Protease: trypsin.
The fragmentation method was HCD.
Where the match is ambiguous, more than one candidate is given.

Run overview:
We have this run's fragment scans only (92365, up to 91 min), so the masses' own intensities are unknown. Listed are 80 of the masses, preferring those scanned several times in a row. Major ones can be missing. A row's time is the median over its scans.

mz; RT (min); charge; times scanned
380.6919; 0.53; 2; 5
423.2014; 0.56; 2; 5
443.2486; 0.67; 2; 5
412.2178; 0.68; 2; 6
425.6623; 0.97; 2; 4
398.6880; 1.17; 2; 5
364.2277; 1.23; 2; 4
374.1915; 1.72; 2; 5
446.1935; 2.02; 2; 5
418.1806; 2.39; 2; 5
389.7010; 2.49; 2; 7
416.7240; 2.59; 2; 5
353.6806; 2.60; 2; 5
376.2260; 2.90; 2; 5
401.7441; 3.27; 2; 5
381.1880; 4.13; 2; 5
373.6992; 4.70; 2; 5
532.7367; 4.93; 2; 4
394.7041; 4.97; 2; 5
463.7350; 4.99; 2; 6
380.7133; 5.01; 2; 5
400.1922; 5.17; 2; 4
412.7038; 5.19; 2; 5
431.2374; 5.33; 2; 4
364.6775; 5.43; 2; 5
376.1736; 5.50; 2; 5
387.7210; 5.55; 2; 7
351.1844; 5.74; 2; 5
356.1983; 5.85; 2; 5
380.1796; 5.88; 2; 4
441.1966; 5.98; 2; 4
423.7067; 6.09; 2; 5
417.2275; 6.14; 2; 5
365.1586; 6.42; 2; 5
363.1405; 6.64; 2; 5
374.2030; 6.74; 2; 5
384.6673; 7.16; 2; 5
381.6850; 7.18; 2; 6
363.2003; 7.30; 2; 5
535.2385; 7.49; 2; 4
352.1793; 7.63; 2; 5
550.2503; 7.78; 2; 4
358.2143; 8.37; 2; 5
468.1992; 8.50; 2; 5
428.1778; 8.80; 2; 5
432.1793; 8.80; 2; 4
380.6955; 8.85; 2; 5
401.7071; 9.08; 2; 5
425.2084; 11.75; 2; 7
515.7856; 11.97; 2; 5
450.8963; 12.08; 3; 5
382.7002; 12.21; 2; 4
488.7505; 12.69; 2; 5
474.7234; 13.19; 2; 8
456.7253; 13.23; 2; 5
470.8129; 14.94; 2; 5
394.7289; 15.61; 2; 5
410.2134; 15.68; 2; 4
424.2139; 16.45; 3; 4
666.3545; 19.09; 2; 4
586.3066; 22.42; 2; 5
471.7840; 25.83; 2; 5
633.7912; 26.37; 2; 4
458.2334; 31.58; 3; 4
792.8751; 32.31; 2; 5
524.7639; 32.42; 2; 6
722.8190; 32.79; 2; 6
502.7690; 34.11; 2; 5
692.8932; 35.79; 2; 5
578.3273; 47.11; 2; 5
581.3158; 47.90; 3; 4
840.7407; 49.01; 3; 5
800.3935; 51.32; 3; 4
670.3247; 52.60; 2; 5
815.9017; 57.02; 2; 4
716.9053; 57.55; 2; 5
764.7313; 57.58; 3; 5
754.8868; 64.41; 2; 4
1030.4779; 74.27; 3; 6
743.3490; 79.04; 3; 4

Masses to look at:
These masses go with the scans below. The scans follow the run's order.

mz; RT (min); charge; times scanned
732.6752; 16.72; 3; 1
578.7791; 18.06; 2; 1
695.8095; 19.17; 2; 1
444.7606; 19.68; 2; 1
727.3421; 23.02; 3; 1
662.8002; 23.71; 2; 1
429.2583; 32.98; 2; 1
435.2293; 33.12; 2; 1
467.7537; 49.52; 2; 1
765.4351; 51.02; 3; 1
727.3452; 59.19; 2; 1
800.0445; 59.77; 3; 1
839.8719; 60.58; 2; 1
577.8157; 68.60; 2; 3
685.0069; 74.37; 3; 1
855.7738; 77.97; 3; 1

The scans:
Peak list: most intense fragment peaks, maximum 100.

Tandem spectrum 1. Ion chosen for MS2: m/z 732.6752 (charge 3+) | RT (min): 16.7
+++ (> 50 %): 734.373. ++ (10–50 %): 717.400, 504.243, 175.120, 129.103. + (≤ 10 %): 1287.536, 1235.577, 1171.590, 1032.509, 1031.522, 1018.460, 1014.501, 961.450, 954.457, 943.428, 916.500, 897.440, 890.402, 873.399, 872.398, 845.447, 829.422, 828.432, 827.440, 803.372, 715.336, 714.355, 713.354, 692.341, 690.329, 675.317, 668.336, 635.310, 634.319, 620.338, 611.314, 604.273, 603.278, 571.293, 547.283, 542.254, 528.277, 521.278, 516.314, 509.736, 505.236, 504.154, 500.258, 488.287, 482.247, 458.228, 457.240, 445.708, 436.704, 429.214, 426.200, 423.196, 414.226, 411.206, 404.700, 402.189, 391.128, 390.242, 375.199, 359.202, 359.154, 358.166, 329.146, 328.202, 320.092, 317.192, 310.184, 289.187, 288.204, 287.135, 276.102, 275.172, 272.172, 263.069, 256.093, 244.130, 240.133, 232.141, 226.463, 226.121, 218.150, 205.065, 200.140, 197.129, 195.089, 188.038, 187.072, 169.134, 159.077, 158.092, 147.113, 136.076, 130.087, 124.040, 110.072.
Matched peaks: 147.11 y1; 218.15 y2; 289.19 y3; 390.24 y4; 521.28 y5; 620.34 y6; 717.40 y7; 359.20 y7 2+; 845.45 y8; 1235.58 y12; 200.14 b2; 328.20 b3; 457.24 b4; 528.28 b5; 675.32 b6; 803.37 b7; 402.19 b7 2+; 890.40 b8; 445.71 b8 2+; 961.45 b9; 1018.46 b10; 509.74 b10 2+; 129.10 y1-H2O; 130.09 y1-NH3; 504.24 y5-NH3; 827.44 y8-H2O; 828.43 y8-NH3; 414.23 y8-H2O 2+; 458.23 y9-NH3 2+; 310.18 b3-H2O; 611.31 b6-CH4SO; 872.40 b8-H2O; 436.70 b8-H2O 2+; 897.44 b9-CH4SO; 943.43 b9-H2O; 226.12 int TAA-H2O; 244.13 int TAA; 287.14 int QSA; 329.15 int AQE; 391.13 int GMDS; 500.26 int PVMTA; 571.29 int PVMTAA
First choice: KAQEAM[+15.9949]QSAGMDSQPVMTAAK [confident, 99%]

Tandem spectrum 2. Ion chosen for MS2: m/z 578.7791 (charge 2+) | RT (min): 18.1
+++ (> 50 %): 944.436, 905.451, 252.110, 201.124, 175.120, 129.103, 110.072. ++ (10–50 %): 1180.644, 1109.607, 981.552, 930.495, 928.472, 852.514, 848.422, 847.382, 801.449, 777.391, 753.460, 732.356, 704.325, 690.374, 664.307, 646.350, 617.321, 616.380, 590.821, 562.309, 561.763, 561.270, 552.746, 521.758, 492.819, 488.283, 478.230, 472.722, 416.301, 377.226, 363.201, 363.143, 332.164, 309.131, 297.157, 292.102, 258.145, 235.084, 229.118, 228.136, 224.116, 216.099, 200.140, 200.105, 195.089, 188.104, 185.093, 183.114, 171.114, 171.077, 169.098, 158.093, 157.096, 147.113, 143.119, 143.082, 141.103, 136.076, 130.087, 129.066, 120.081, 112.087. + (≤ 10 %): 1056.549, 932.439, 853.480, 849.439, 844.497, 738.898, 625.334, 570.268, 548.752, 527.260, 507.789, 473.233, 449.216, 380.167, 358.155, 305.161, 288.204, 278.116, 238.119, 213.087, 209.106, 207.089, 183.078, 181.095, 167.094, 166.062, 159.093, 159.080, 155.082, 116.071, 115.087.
Matched peaks: 175.12 y1; 363.20 y3; 478.23 y4; 664.31 y5; 777.39 y6; 848.42 y7; 905.45 y8; 521.76 y9 2+; 252.11 b2; 309.13 b3; 380.17 b4; 158.09 y1-NH3; 235.08 b2-NH3; 292.10 b3-NH3; 363.14 b4-NH3; 224.12 a2; 570.27 precursor-NH3 2+; 110.07 Imm-H; 112.09 Imm-R-NH3; 159.09 Imm-W
First choice: NHGAIWDTSR [confident, 99%]
Probable second peptide in the scan: VASPAQAQEVHAELRK (3+), giving 147.11 y1; 171.11 b2; 258.15 b3; 416.30 y3; 616.38 y5; 625.33 b7; 981.55 y8; 1109.61 y9; 1180.64 y10

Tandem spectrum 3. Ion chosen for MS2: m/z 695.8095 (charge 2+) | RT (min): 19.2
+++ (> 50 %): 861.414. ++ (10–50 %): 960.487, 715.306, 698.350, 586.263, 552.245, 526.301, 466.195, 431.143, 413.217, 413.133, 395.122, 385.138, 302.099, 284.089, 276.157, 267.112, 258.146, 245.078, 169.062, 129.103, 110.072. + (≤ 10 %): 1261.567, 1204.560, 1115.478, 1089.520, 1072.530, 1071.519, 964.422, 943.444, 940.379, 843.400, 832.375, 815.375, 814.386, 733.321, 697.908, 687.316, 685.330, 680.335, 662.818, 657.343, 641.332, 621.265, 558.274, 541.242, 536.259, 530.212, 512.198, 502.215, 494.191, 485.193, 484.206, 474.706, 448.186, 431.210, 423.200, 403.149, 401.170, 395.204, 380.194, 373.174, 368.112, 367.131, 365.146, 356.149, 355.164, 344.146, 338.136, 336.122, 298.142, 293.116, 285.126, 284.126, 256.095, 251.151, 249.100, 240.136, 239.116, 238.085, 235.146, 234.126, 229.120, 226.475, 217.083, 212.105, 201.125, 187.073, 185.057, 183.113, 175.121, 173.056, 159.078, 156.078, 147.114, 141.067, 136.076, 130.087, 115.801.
Matched peaks: 147.11 y1; 276.16 y2; 413.22 y3; 526.30 y4; 641.33 y5; 698.35 y6; 861.41 y7; 431.21 y7 2+; 960.49 y8; 1089.52 y9; 1204.56 y10; 1261.57 y11; 187.07 b2; 302.10 b3; 431.14 b4; 530.21 b5; 1115.48 b10; 129.10 y1-H2O; 130.09 y1-NH3; 258.15 y2-H2O; 395.20 y3-H2O; 680.34 y6-H2O; 843.40 y7-H2O; 1071.52 y9-H2O; 536.26 y9-H2O 2+; 169.06 b2-H2O; 284.09 b3-H2O; 413.13 b4-H2O; 512.20 b5-H2O; 159.08 a2; 403.15 a4; 502.22 a5; 173.06 int GD; 201.13 int EV-CO; 217.08 int DE-CO; 229.12 int EV; 239.12 int HE-CO; 245.08 int DE; 249.10 int HE-H2O; 251.15 int IH; 267.11 int HE; 336.12 int YGD; 344.15 int DEV; 380.19 int IHE; 401.17 int GDEV; 423.20 int GDIH; 110.07 Imm-H; 136.08 Imm-Y; 1072.53 y9-H2O isotope
First choice: EGDEVYGDIHEK [confident, 99%]

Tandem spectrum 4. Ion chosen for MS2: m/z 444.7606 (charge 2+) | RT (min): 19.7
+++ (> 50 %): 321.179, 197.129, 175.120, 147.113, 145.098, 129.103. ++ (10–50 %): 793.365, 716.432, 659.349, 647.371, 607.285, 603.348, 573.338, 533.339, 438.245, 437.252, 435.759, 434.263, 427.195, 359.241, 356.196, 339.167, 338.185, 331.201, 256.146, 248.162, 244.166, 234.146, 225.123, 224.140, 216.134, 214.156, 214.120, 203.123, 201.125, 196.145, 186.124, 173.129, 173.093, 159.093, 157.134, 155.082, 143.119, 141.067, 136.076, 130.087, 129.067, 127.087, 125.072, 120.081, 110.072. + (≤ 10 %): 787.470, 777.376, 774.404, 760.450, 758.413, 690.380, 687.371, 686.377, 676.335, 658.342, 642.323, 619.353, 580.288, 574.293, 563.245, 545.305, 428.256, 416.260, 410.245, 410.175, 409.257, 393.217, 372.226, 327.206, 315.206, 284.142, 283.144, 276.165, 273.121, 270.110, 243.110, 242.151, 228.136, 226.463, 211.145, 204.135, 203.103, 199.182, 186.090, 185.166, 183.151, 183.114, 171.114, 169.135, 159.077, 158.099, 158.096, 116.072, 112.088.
Matched peaks: 147.11 y1; 234.15 y2; 321.18 y3; 434.26 y4; 647.37 y6; 242.15 b2; 356.20 b3; 129.10 y1-H2O; 130.09 y1-NH3; 216.13 y2-H2O; 224.14 b2-H2O; 225.12 b2-NH3; 338.19 b3-H2O; 339.17 b3-NH3; 437.25 b4-H2O; 214.16 a2; 435.76 precursor-H2O 2+; 327.21 int LNV
First choice: QLNVISSK [confident, 99%]

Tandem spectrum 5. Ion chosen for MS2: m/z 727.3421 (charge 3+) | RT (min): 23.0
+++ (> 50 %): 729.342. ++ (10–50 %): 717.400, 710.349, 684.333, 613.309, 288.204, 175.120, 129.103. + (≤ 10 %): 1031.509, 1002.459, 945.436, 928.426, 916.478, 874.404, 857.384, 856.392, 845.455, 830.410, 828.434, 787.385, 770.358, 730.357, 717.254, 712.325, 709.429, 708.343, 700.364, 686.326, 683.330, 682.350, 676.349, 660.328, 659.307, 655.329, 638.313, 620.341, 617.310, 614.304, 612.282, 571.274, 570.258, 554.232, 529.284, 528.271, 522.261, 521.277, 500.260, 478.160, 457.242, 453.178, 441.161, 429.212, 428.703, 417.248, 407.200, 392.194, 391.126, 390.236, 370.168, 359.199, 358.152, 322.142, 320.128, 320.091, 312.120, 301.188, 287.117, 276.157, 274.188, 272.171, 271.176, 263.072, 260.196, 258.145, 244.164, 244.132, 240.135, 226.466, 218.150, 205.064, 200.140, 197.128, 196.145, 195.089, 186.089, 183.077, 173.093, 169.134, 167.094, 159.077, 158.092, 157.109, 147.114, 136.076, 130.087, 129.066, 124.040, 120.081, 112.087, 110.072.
Against scan 1, the neutral mass is about 16.00 Da lighter. Shared peaks include that scan's y1, y2, y4, y5, y6, y7, y7 2+ and y8. Shifted by that mass: scan 1's b6 to 659.31, b7 to 787.39, b8 to 874.40, b9 to 945.44, b10 to 1002.46.
Matched peaks: 147.11 y1; 218.15 y2; 390.24 y4; 521.28 y5; 620.34 y6; 717.40 y7; 359.20 y7 2+; 845.46 y8; 200.14 b2; 457.24 b4; 528.27 b5; 659.31 b6; 787.39 b7; 874.40 b8; 945.44 b9; 1002.46 b10; 129.10 y1-H2O; 130.09 y1-NH3; 271.18 y3-H2O; 700.36 y7-NH3; 828.43 y8-NH3; 770.36 b7-NH3; 856.39 b8-H2O; 857.38 b8-NH3; 428.70 b8-H2O 2+; 928.43 b9-NH3
First choice: KAQEAMQSAGMDSQPVMTAAK [confident, 99%]

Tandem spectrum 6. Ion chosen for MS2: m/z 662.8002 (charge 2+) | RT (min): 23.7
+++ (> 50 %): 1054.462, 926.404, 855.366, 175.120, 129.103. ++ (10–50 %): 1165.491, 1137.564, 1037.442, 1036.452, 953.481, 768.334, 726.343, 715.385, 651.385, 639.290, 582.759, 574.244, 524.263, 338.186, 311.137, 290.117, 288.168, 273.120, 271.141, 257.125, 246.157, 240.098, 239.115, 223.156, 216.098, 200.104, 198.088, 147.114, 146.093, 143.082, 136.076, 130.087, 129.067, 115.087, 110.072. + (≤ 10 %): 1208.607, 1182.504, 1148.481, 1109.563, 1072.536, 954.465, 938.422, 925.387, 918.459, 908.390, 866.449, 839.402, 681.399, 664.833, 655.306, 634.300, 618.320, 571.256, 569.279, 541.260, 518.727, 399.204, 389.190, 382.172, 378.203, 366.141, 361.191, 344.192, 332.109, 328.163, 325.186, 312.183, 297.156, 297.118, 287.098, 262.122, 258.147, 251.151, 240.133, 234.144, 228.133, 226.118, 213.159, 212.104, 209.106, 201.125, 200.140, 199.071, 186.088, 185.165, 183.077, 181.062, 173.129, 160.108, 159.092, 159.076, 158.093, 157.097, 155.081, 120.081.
Matched peaks: 175.12 y1; 338.19 y2; 524.26 y3; 639.29 y4; 768.33 y5; 855.37 y6; 926.40 y7; 1054.46 y8; 143.08 b2; 271.14 b3; 399.20 b4; 158.09 y1-NH3; 908.39 y7-H2O; 1036.45 y8-H2O; 1037.44 y8-NH3; 518.73 y8-H2O 2+; 1165.49 y9-NH3; 582.76 y9-H2O 2+; 382.17 b4-NH3; 115.09 a2; 159.08 int AS; 200.10 int AQ; 257.13 int QQ; 328.16 int AQQ; 332.11 int SED; 136.08 Imm-Y; 159.09 Imm-W
First choice: AAQQASEDWYR [confident, 99%]
Probable second peptide in the scan: SQGVNIANYGSSK (2+), giving 147.11 y1; 216.10 b2; 234.14 y2; 273.12 b3; 541.26 y5; 655.31 y6; 726.34 y7; 1109.56 y11

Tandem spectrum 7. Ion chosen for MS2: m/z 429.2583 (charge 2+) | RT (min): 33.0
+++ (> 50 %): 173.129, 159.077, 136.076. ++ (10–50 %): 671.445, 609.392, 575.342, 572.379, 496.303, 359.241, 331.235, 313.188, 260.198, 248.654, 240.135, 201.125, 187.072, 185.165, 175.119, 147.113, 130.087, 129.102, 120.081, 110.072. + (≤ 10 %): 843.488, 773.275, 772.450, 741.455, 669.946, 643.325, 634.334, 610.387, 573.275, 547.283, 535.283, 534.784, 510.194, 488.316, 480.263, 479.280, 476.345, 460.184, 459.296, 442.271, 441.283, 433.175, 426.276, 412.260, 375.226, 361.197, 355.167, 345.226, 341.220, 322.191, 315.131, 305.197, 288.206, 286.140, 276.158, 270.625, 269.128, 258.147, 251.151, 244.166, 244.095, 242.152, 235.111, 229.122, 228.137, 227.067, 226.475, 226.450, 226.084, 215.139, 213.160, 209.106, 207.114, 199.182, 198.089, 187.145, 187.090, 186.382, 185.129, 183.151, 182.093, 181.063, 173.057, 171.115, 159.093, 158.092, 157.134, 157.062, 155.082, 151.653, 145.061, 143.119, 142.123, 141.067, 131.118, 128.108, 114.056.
Matched peaks: 147.11 y1; 260.20 y2; 331.24 y3; 459.30 y4; 572.38 y5; 671.45 y6; 187.07 b2; 286.14 b3; 129.10 y1-H2O; 130.09 y1-NH3; 441.28 y4-H2O; 442.27 y4-NH3; 159.08 a2; 258.15 a3; 313.19 int IQA; 341.22 int VIQ; 412.26 int AVIQ; 426.28 int IQAL
First choice: DAVIQALK [probable, 95%]
Probable second peptide in the scan: SIQDAYIHAIR (3+), giving 175.12 y1; 201.13 b2; 288.21 y2; 359.24 y3; 496.30 y4; 772.45 y6; 843.49 y7

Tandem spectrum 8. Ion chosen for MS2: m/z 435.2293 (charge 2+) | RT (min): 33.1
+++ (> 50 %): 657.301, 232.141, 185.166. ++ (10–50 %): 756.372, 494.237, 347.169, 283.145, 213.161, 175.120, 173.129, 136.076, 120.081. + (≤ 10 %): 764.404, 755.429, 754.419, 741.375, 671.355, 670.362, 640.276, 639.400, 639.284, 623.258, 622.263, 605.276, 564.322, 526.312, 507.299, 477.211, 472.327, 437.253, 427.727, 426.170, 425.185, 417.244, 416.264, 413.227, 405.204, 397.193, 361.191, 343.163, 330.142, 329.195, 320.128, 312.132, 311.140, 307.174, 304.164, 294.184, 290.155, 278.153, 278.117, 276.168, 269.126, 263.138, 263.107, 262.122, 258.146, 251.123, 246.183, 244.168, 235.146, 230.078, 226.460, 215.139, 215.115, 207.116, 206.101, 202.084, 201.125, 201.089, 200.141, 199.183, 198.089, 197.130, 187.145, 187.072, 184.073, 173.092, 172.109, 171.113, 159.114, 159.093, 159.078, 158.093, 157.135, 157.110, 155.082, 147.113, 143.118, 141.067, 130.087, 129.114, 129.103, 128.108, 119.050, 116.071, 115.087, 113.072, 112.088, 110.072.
Matched peaks: 175.12 y1; 232.14 y2; 347.17 y3; 494.24 y4; 657.30 y5; 756.37 y6; 213.16 b2; 157.11 y1-H2O; 158.09 y1-NH3; 215.12 y2-NH3; 330.14 y3-NH3; 477.21 y4-NH3; 640.28 y5-NH3; 185.17 a2; 235.15 int VY-CO; 263.14 int VY; 283.15 int YF-CO; 311.14 int YF; 320.13 int FDG; 426.17 int YFD; 112.09 Imm-R-NH3; 120.08 Imm-F; 129.11 Imm-R; 136.08 Imm-Y
First choice: LVYFDGR [probable, 95%]

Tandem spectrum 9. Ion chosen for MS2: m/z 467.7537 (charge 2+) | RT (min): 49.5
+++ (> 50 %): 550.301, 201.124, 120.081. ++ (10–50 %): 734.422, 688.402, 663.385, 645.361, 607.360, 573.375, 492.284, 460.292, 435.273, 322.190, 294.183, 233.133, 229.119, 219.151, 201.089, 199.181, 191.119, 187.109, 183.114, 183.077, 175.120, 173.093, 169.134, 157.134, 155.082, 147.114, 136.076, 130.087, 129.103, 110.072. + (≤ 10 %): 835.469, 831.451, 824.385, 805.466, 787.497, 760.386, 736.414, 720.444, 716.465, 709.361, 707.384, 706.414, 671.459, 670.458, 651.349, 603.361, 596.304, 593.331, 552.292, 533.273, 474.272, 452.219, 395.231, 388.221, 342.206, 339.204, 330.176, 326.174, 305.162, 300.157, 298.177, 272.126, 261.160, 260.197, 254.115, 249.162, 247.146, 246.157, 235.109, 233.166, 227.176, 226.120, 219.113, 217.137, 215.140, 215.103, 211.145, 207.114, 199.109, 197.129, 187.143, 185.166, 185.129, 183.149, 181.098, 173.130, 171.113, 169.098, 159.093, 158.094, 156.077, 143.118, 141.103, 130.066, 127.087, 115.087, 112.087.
Matched peaks: 175.12 y1; 322.19 y2; 435.27 y3; 550.30 y4; 663.39 y5; 734.42 y6; 805.47 y7; 201.09 b2; 272.13 b3; 760.39 b7; 158.09 y1-NH3; 305.16 y2-NH3; 533.27 y4-NH3; 183.08 b2-H2O; 254.12 b3-H2O; 173.09 a2; 300.16 int ALD; 342.21 int LDL; 112.09 Imm-R-NH3; 120.08 Imm-F
First choice: EAALDLFR [probable, 95%]; else EAALDIFR [unlikely, 5%]
The sequence fits with Ile and with Leu.

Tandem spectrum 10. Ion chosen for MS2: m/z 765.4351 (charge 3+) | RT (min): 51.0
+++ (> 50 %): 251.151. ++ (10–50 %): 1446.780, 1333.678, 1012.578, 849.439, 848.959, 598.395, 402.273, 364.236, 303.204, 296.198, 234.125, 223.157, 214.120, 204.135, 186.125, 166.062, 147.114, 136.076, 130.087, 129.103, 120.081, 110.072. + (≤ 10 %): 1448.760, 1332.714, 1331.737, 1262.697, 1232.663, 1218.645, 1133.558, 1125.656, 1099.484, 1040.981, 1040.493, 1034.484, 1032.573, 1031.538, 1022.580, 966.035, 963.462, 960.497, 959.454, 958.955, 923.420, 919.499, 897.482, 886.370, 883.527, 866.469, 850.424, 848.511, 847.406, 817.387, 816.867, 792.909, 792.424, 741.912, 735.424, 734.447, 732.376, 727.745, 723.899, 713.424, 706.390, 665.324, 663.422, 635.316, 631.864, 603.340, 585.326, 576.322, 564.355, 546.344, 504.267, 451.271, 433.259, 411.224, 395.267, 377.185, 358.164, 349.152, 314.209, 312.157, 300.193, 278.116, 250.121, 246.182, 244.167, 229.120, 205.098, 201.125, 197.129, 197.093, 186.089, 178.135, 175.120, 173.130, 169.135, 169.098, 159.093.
Matched peaks: 147.11 y1; 204.14 y2; 303.20 y3; 402.27 y4; 598.40 y6; 713.42 y7; 883.53 y9; 1012.58 y10; 1125.66 y11; 1262.70 y12; 631.86 y12 2+; 1446.78 y14; 723.90 y14 2+; 966.04 y19 2+; 1022.58 y20 2+; 727.75 y21 3+; 251.15 b2; 364.24 b3; 451.27 b4; 564.36 b5; 663.42 b6; 734.45 b7; 848.51 b8; 1032.57 b10; 585.33 b11 2+; 706.39 b13 2+; 741.91 b14 2+; 848.96 b16 2+; 897.48 b17 2+; 129.10 y1-H2O; 130.09 y1-NH3; 186.13 y2-H2O; 1331.74 y13-H2O; 1332.71 y13-NH3; 433.26 b4-H2O; 546.34 b5-H2O; 576.32 b11-H2O 2+; 223.16 a2; 169.14 int PV-CO; 173.13 int LS-CO; 186.09 int AN; 197.13 int PV; 201.13 int LS; 296.20 int PVV; 300.19 int SLV; 312.16 int VDP; 314.21 int LSL; 395.27 int PVVV; 411.22 int VDPV; 635.32 int PSHLEA; 110.07 Imm-H
First choice: IHLSLVANPSHLEAVDPVVVGK [confident, 99%]

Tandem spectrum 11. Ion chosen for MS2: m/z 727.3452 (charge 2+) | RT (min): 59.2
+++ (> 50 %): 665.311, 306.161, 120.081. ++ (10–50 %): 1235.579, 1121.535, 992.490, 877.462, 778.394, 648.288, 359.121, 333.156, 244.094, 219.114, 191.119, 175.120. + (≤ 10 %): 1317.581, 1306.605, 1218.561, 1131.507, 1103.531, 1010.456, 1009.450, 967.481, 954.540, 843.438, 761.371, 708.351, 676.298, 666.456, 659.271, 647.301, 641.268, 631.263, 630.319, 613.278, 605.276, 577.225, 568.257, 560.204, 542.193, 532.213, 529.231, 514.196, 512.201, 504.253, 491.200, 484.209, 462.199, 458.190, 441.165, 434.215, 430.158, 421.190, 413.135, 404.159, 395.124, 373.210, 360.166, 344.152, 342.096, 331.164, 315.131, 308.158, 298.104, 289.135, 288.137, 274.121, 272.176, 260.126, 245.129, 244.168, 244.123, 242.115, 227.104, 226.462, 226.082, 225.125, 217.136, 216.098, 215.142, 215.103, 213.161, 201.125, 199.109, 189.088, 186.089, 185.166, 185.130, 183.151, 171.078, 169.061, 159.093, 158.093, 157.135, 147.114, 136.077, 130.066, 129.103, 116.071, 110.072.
Matched peaks: 175.12 y1; 306.16 y2; 421.19 y3; 568.26 y4; 665.31 y5; 778.39 y6; 877.46 y7; 992.49 y8; 1121.54 y9; 1235.58 y10; 1306.61 y11; 219.11 b2; 333.16 b3; 462.20 b4; 577.23 b5; 676.30 b6; 158.09 y1-NH3; 289.14 y2-NH3; 404.16 y3-NH3; 647.30 y5-H2O; 648.29 y5-NH3; 761.37 y6-NH3; 1103.53 y9-H2O; 1218.56 y10-NH3; 560.20 b5-NH3; 659.27 b6-NH3; 1131.51 b10-NH3; 191.12 a2; 185.17 int VI-CO; 186.09 int AN; 213.16 int VI; 215.10 int DV; 216.10 int NE-CO; 217.14 int PF-CO; 226.08 int NE-H2O; 244.09 int NE; 245.13 int PF; 315.13 int ANE; 359.12 int NED; 430.16 int ANED; 458.19 int NEDV; 491.20 int PFDM; 120.08 Imm-F
First choice: FANEDVIPFDMR [confident, 99%]

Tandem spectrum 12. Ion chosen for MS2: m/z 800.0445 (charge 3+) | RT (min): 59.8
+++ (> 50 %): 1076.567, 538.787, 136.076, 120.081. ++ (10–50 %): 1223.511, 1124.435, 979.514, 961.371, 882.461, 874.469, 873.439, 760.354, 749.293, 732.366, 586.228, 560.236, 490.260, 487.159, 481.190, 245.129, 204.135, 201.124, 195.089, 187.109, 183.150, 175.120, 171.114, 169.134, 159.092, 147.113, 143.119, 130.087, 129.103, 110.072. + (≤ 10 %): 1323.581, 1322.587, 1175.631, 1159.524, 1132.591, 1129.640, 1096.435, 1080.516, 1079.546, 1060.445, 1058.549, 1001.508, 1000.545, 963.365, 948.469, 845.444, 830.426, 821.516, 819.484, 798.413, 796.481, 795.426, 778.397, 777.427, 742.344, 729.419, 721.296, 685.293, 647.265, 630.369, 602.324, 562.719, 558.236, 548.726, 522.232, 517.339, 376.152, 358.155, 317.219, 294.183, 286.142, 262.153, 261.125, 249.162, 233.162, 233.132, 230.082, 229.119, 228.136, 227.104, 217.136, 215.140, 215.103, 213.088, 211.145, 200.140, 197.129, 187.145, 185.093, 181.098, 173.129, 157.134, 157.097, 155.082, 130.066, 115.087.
Matched peaks: 147.11 y1; 204.14 y2; 317.22 y3; 517.34 y5; 795.43 y7; 882.46 y8; 979.51 y9; 490.26 y9 2+; 1076.57 y10; 538.79 y10 2+; 1175.63 y11; 487.16 b4; 586.23 b5; 749.29 b6; 961.37 b8; 481.19 b8 2+; 1124.44 b9; 562.72 b9 2+; 1223.51 b10; 1322.59 b11; 129.10 y1-H2O; 130.09 y1-NH3; 187.11 y2-NH3; 777.43 y7-H2O; 778.40 y7-NH3; 1058.55 y10-H2O; 522.23 b5-CH4SO; 685.29 b6-CH4SO; 1060.45 b9-CH4SO; 558.24 a5; 721.30 a6; 143.12 int LG-CO; 157.10 int PS-CO; 169.13 int VP-CO; 171.11 int LG; 173.13 int SL-CO; 185.09 int PS; 197.13 int VP; 201.12 int SL; 213.09 int PD; 261.13 int YP; 294.18 int VPP; 376.15 int YPD; 560.24 int PPSYD; 647.27 int PPSYDS; 110.07 Imm-H; 136.08 Imm-Y; 1323.58 b11 isotope
First choice: M[+15.9949]DSHVYPDYVVPPSYDSLLGK [confident, 98%]

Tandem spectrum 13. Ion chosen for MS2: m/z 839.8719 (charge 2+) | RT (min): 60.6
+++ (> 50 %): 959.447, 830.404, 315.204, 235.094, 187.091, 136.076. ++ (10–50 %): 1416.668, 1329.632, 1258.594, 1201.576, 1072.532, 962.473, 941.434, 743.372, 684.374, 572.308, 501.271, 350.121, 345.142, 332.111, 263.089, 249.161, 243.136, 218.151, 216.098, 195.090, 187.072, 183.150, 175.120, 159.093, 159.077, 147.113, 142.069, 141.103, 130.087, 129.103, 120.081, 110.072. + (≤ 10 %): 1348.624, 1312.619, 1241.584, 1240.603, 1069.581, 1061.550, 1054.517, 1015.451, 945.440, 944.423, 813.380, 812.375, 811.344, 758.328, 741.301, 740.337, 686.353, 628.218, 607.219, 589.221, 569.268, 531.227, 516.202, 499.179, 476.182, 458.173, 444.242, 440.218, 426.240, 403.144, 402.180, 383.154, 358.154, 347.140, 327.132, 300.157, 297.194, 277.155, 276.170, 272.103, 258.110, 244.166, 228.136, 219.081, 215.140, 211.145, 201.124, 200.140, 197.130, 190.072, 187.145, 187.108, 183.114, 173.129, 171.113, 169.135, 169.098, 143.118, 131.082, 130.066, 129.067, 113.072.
Matched peaks: 147.11 y1; 218.15 y2; 315.20 y3; 501.27 y5; 572.31 y6; 686.35 y7; 743.37 y8; 830.40 y9; 959.45 y10; 1072.53 y11; 1201.58 y12; 1258.59 y13; 1329.63 y14; 1416.67 y15; 263.09 b2; 350.12 b3; 607.22 b6; 129.10 y1-H2O; 130.09 y1-NH3; 200.14 y2-H2O; 201.12 y2-NH3; 297.19 y3-H2O; 426.24 y4-H2O; 813.38 y9-NH3; 941.43 y10-H2O; 1054.52 y11-H2O; 1312.62 y14-NH3; 332.11 b3-H2O; 403.14 b4-H2O; 235.09 a2; 129.07 int AG; 131.08 int SA-CO; 141.10 int PA-CO; 159.08 int SA; 169.10 int PA; 187.07 int GE; 215.14 int EL-CO; 216.10 int SAG; 219.08 int MS; 243.14 int EL; 258.11 int AGE; 300.16 int GEL; 345.14 int SAGE; 347.14 int MSAG
First choice: MMSAGELESGNAGEPAK [confident, 99%]

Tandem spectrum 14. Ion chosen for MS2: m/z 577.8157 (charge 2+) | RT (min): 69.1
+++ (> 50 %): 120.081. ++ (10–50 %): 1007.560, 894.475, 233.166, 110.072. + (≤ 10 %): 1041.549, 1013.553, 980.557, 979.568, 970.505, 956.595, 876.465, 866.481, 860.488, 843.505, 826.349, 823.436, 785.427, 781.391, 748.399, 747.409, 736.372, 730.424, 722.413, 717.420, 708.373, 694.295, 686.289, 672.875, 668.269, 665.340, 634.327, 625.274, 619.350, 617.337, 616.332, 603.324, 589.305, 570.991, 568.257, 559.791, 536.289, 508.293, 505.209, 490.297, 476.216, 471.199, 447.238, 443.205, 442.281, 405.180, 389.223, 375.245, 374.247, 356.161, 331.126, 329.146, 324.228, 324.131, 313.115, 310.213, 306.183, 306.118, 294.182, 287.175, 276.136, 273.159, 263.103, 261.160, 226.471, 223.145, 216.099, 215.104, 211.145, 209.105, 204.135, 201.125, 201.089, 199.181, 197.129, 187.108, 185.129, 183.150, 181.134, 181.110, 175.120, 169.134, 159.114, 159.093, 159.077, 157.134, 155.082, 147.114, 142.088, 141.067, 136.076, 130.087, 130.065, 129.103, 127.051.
Matched peaks: 147.11 y1; 374.25 y3; 619.35 y6; 1041.55 y9; 261.16 b2; 536.29 b4; 781.39 b7; 894.48 b8; 129.10 y1-H2O; 130.09 y1-NH3; 876.47 b8-H2O; 233.17 a2; 866.48 a8; 141.07 int TG-H2O; 159.08 int TG; 201.13 int SL; 120.08 Imm-F
First choice: LFKM[+15.9949]TGSLNK [likely, 65%]

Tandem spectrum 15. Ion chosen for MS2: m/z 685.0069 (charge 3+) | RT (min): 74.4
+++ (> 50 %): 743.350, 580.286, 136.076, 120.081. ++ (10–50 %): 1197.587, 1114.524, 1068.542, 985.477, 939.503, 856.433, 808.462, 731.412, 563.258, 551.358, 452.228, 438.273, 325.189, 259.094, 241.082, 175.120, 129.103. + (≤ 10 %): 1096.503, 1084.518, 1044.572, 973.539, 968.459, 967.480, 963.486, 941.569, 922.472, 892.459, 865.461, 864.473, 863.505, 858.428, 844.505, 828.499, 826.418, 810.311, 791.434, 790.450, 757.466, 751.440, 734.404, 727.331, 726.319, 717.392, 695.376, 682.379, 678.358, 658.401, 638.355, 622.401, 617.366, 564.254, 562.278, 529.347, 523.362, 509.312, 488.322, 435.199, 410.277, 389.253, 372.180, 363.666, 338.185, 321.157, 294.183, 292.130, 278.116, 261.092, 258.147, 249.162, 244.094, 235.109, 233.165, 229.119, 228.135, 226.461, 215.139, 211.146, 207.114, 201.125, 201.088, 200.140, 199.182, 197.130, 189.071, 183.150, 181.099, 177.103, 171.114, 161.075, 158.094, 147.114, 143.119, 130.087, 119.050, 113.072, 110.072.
Matched peaks: no assignments
First choice: unknown

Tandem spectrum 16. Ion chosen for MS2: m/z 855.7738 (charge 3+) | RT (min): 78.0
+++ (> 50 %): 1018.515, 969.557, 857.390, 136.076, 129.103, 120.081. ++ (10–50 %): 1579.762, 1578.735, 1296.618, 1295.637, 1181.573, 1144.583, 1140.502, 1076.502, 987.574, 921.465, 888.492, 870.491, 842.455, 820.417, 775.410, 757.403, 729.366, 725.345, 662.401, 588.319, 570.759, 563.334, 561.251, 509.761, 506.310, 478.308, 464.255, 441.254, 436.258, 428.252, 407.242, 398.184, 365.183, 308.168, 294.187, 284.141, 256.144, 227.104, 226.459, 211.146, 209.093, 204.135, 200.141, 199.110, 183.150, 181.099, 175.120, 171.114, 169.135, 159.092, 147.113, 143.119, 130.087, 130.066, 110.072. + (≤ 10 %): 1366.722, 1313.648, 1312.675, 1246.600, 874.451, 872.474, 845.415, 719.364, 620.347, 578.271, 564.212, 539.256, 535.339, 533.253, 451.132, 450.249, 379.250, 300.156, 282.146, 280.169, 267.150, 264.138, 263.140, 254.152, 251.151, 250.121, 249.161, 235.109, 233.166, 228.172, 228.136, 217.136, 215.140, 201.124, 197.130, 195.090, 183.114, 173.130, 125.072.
Matched peaks: 147.11 y1; 294.19 y2; 441.25 y3; 588.32 y4; 719.36 y5; 820.42 y6; 921.47 y7; 1018.52 y8; 509.76 y8 2+; 1181.57 y9; 1295.64 y10; 1578.74 y12; 227.10 b2; 775.41 b8; 888.49 b9; 987.57 b10; 129.10 y1-H2O; 130.09 y1-NH3; 209.09 b2-H2O; 308.17 b3-H2O; 365.18 b4-H2O; 464.26 b5-H2O; 620.35 b7-H2O; 757.40 b8-H2O; 870.49 b9-H2O; 969.56 b10-H2O; 1366.72 b13-H2O; 199.11 a2; 169.14 int PV-CO; 195.09 int GH; 197.13 int PV; 251.15 int HI; 254.15 int PVG; 256.14 int PW-CO; 282.15 int PTT-H2O; 284.14 int PW; 300.16 int PTT; 398.18 int PWN; 407.24 int VGHI; 561.25 int PWNY; 578.27 int PTTMF; 110.07 Imm-H; 120.08 Imm-F; 136.08 Imm-Y; 159.09 Imm-W
First choice: EPVGVVGHIVPWNYPTTMFFFK [confident, 99%]

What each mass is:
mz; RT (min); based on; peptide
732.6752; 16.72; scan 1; KAQEAM[+15.9949]QSAGMDSQPVMTAAK
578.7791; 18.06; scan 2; NHGAIWDTSR
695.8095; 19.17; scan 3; EGDEVYGDIHEK
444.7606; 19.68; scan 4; QLNVISSK
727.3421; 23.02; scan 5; KAQEAMQSAGMDSQPVMTAAK
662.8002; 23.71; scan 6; AAQQASEDWYR
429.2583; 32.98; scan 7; DAVIQALK
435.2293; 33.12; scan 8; LVYFDGR
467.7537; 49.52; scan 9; EAALDLFR
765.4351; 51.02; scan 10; IHLSLVANPSHLEAVDPVVVGK
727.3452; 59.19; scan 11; FANEDVIPFDMR
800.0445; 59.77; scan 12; M[+15.9949]DSHVYPDYVVPPSYDSLLGK
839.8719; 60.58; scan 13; MMSAGELESGNAGEPAK
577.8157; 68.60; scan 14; LFKM[+15.9949]TGSLNK (uncertain)
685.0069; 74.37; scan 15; unassigned
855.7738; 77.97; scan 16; EPVGVVGHIVPWNYPTTMFFFK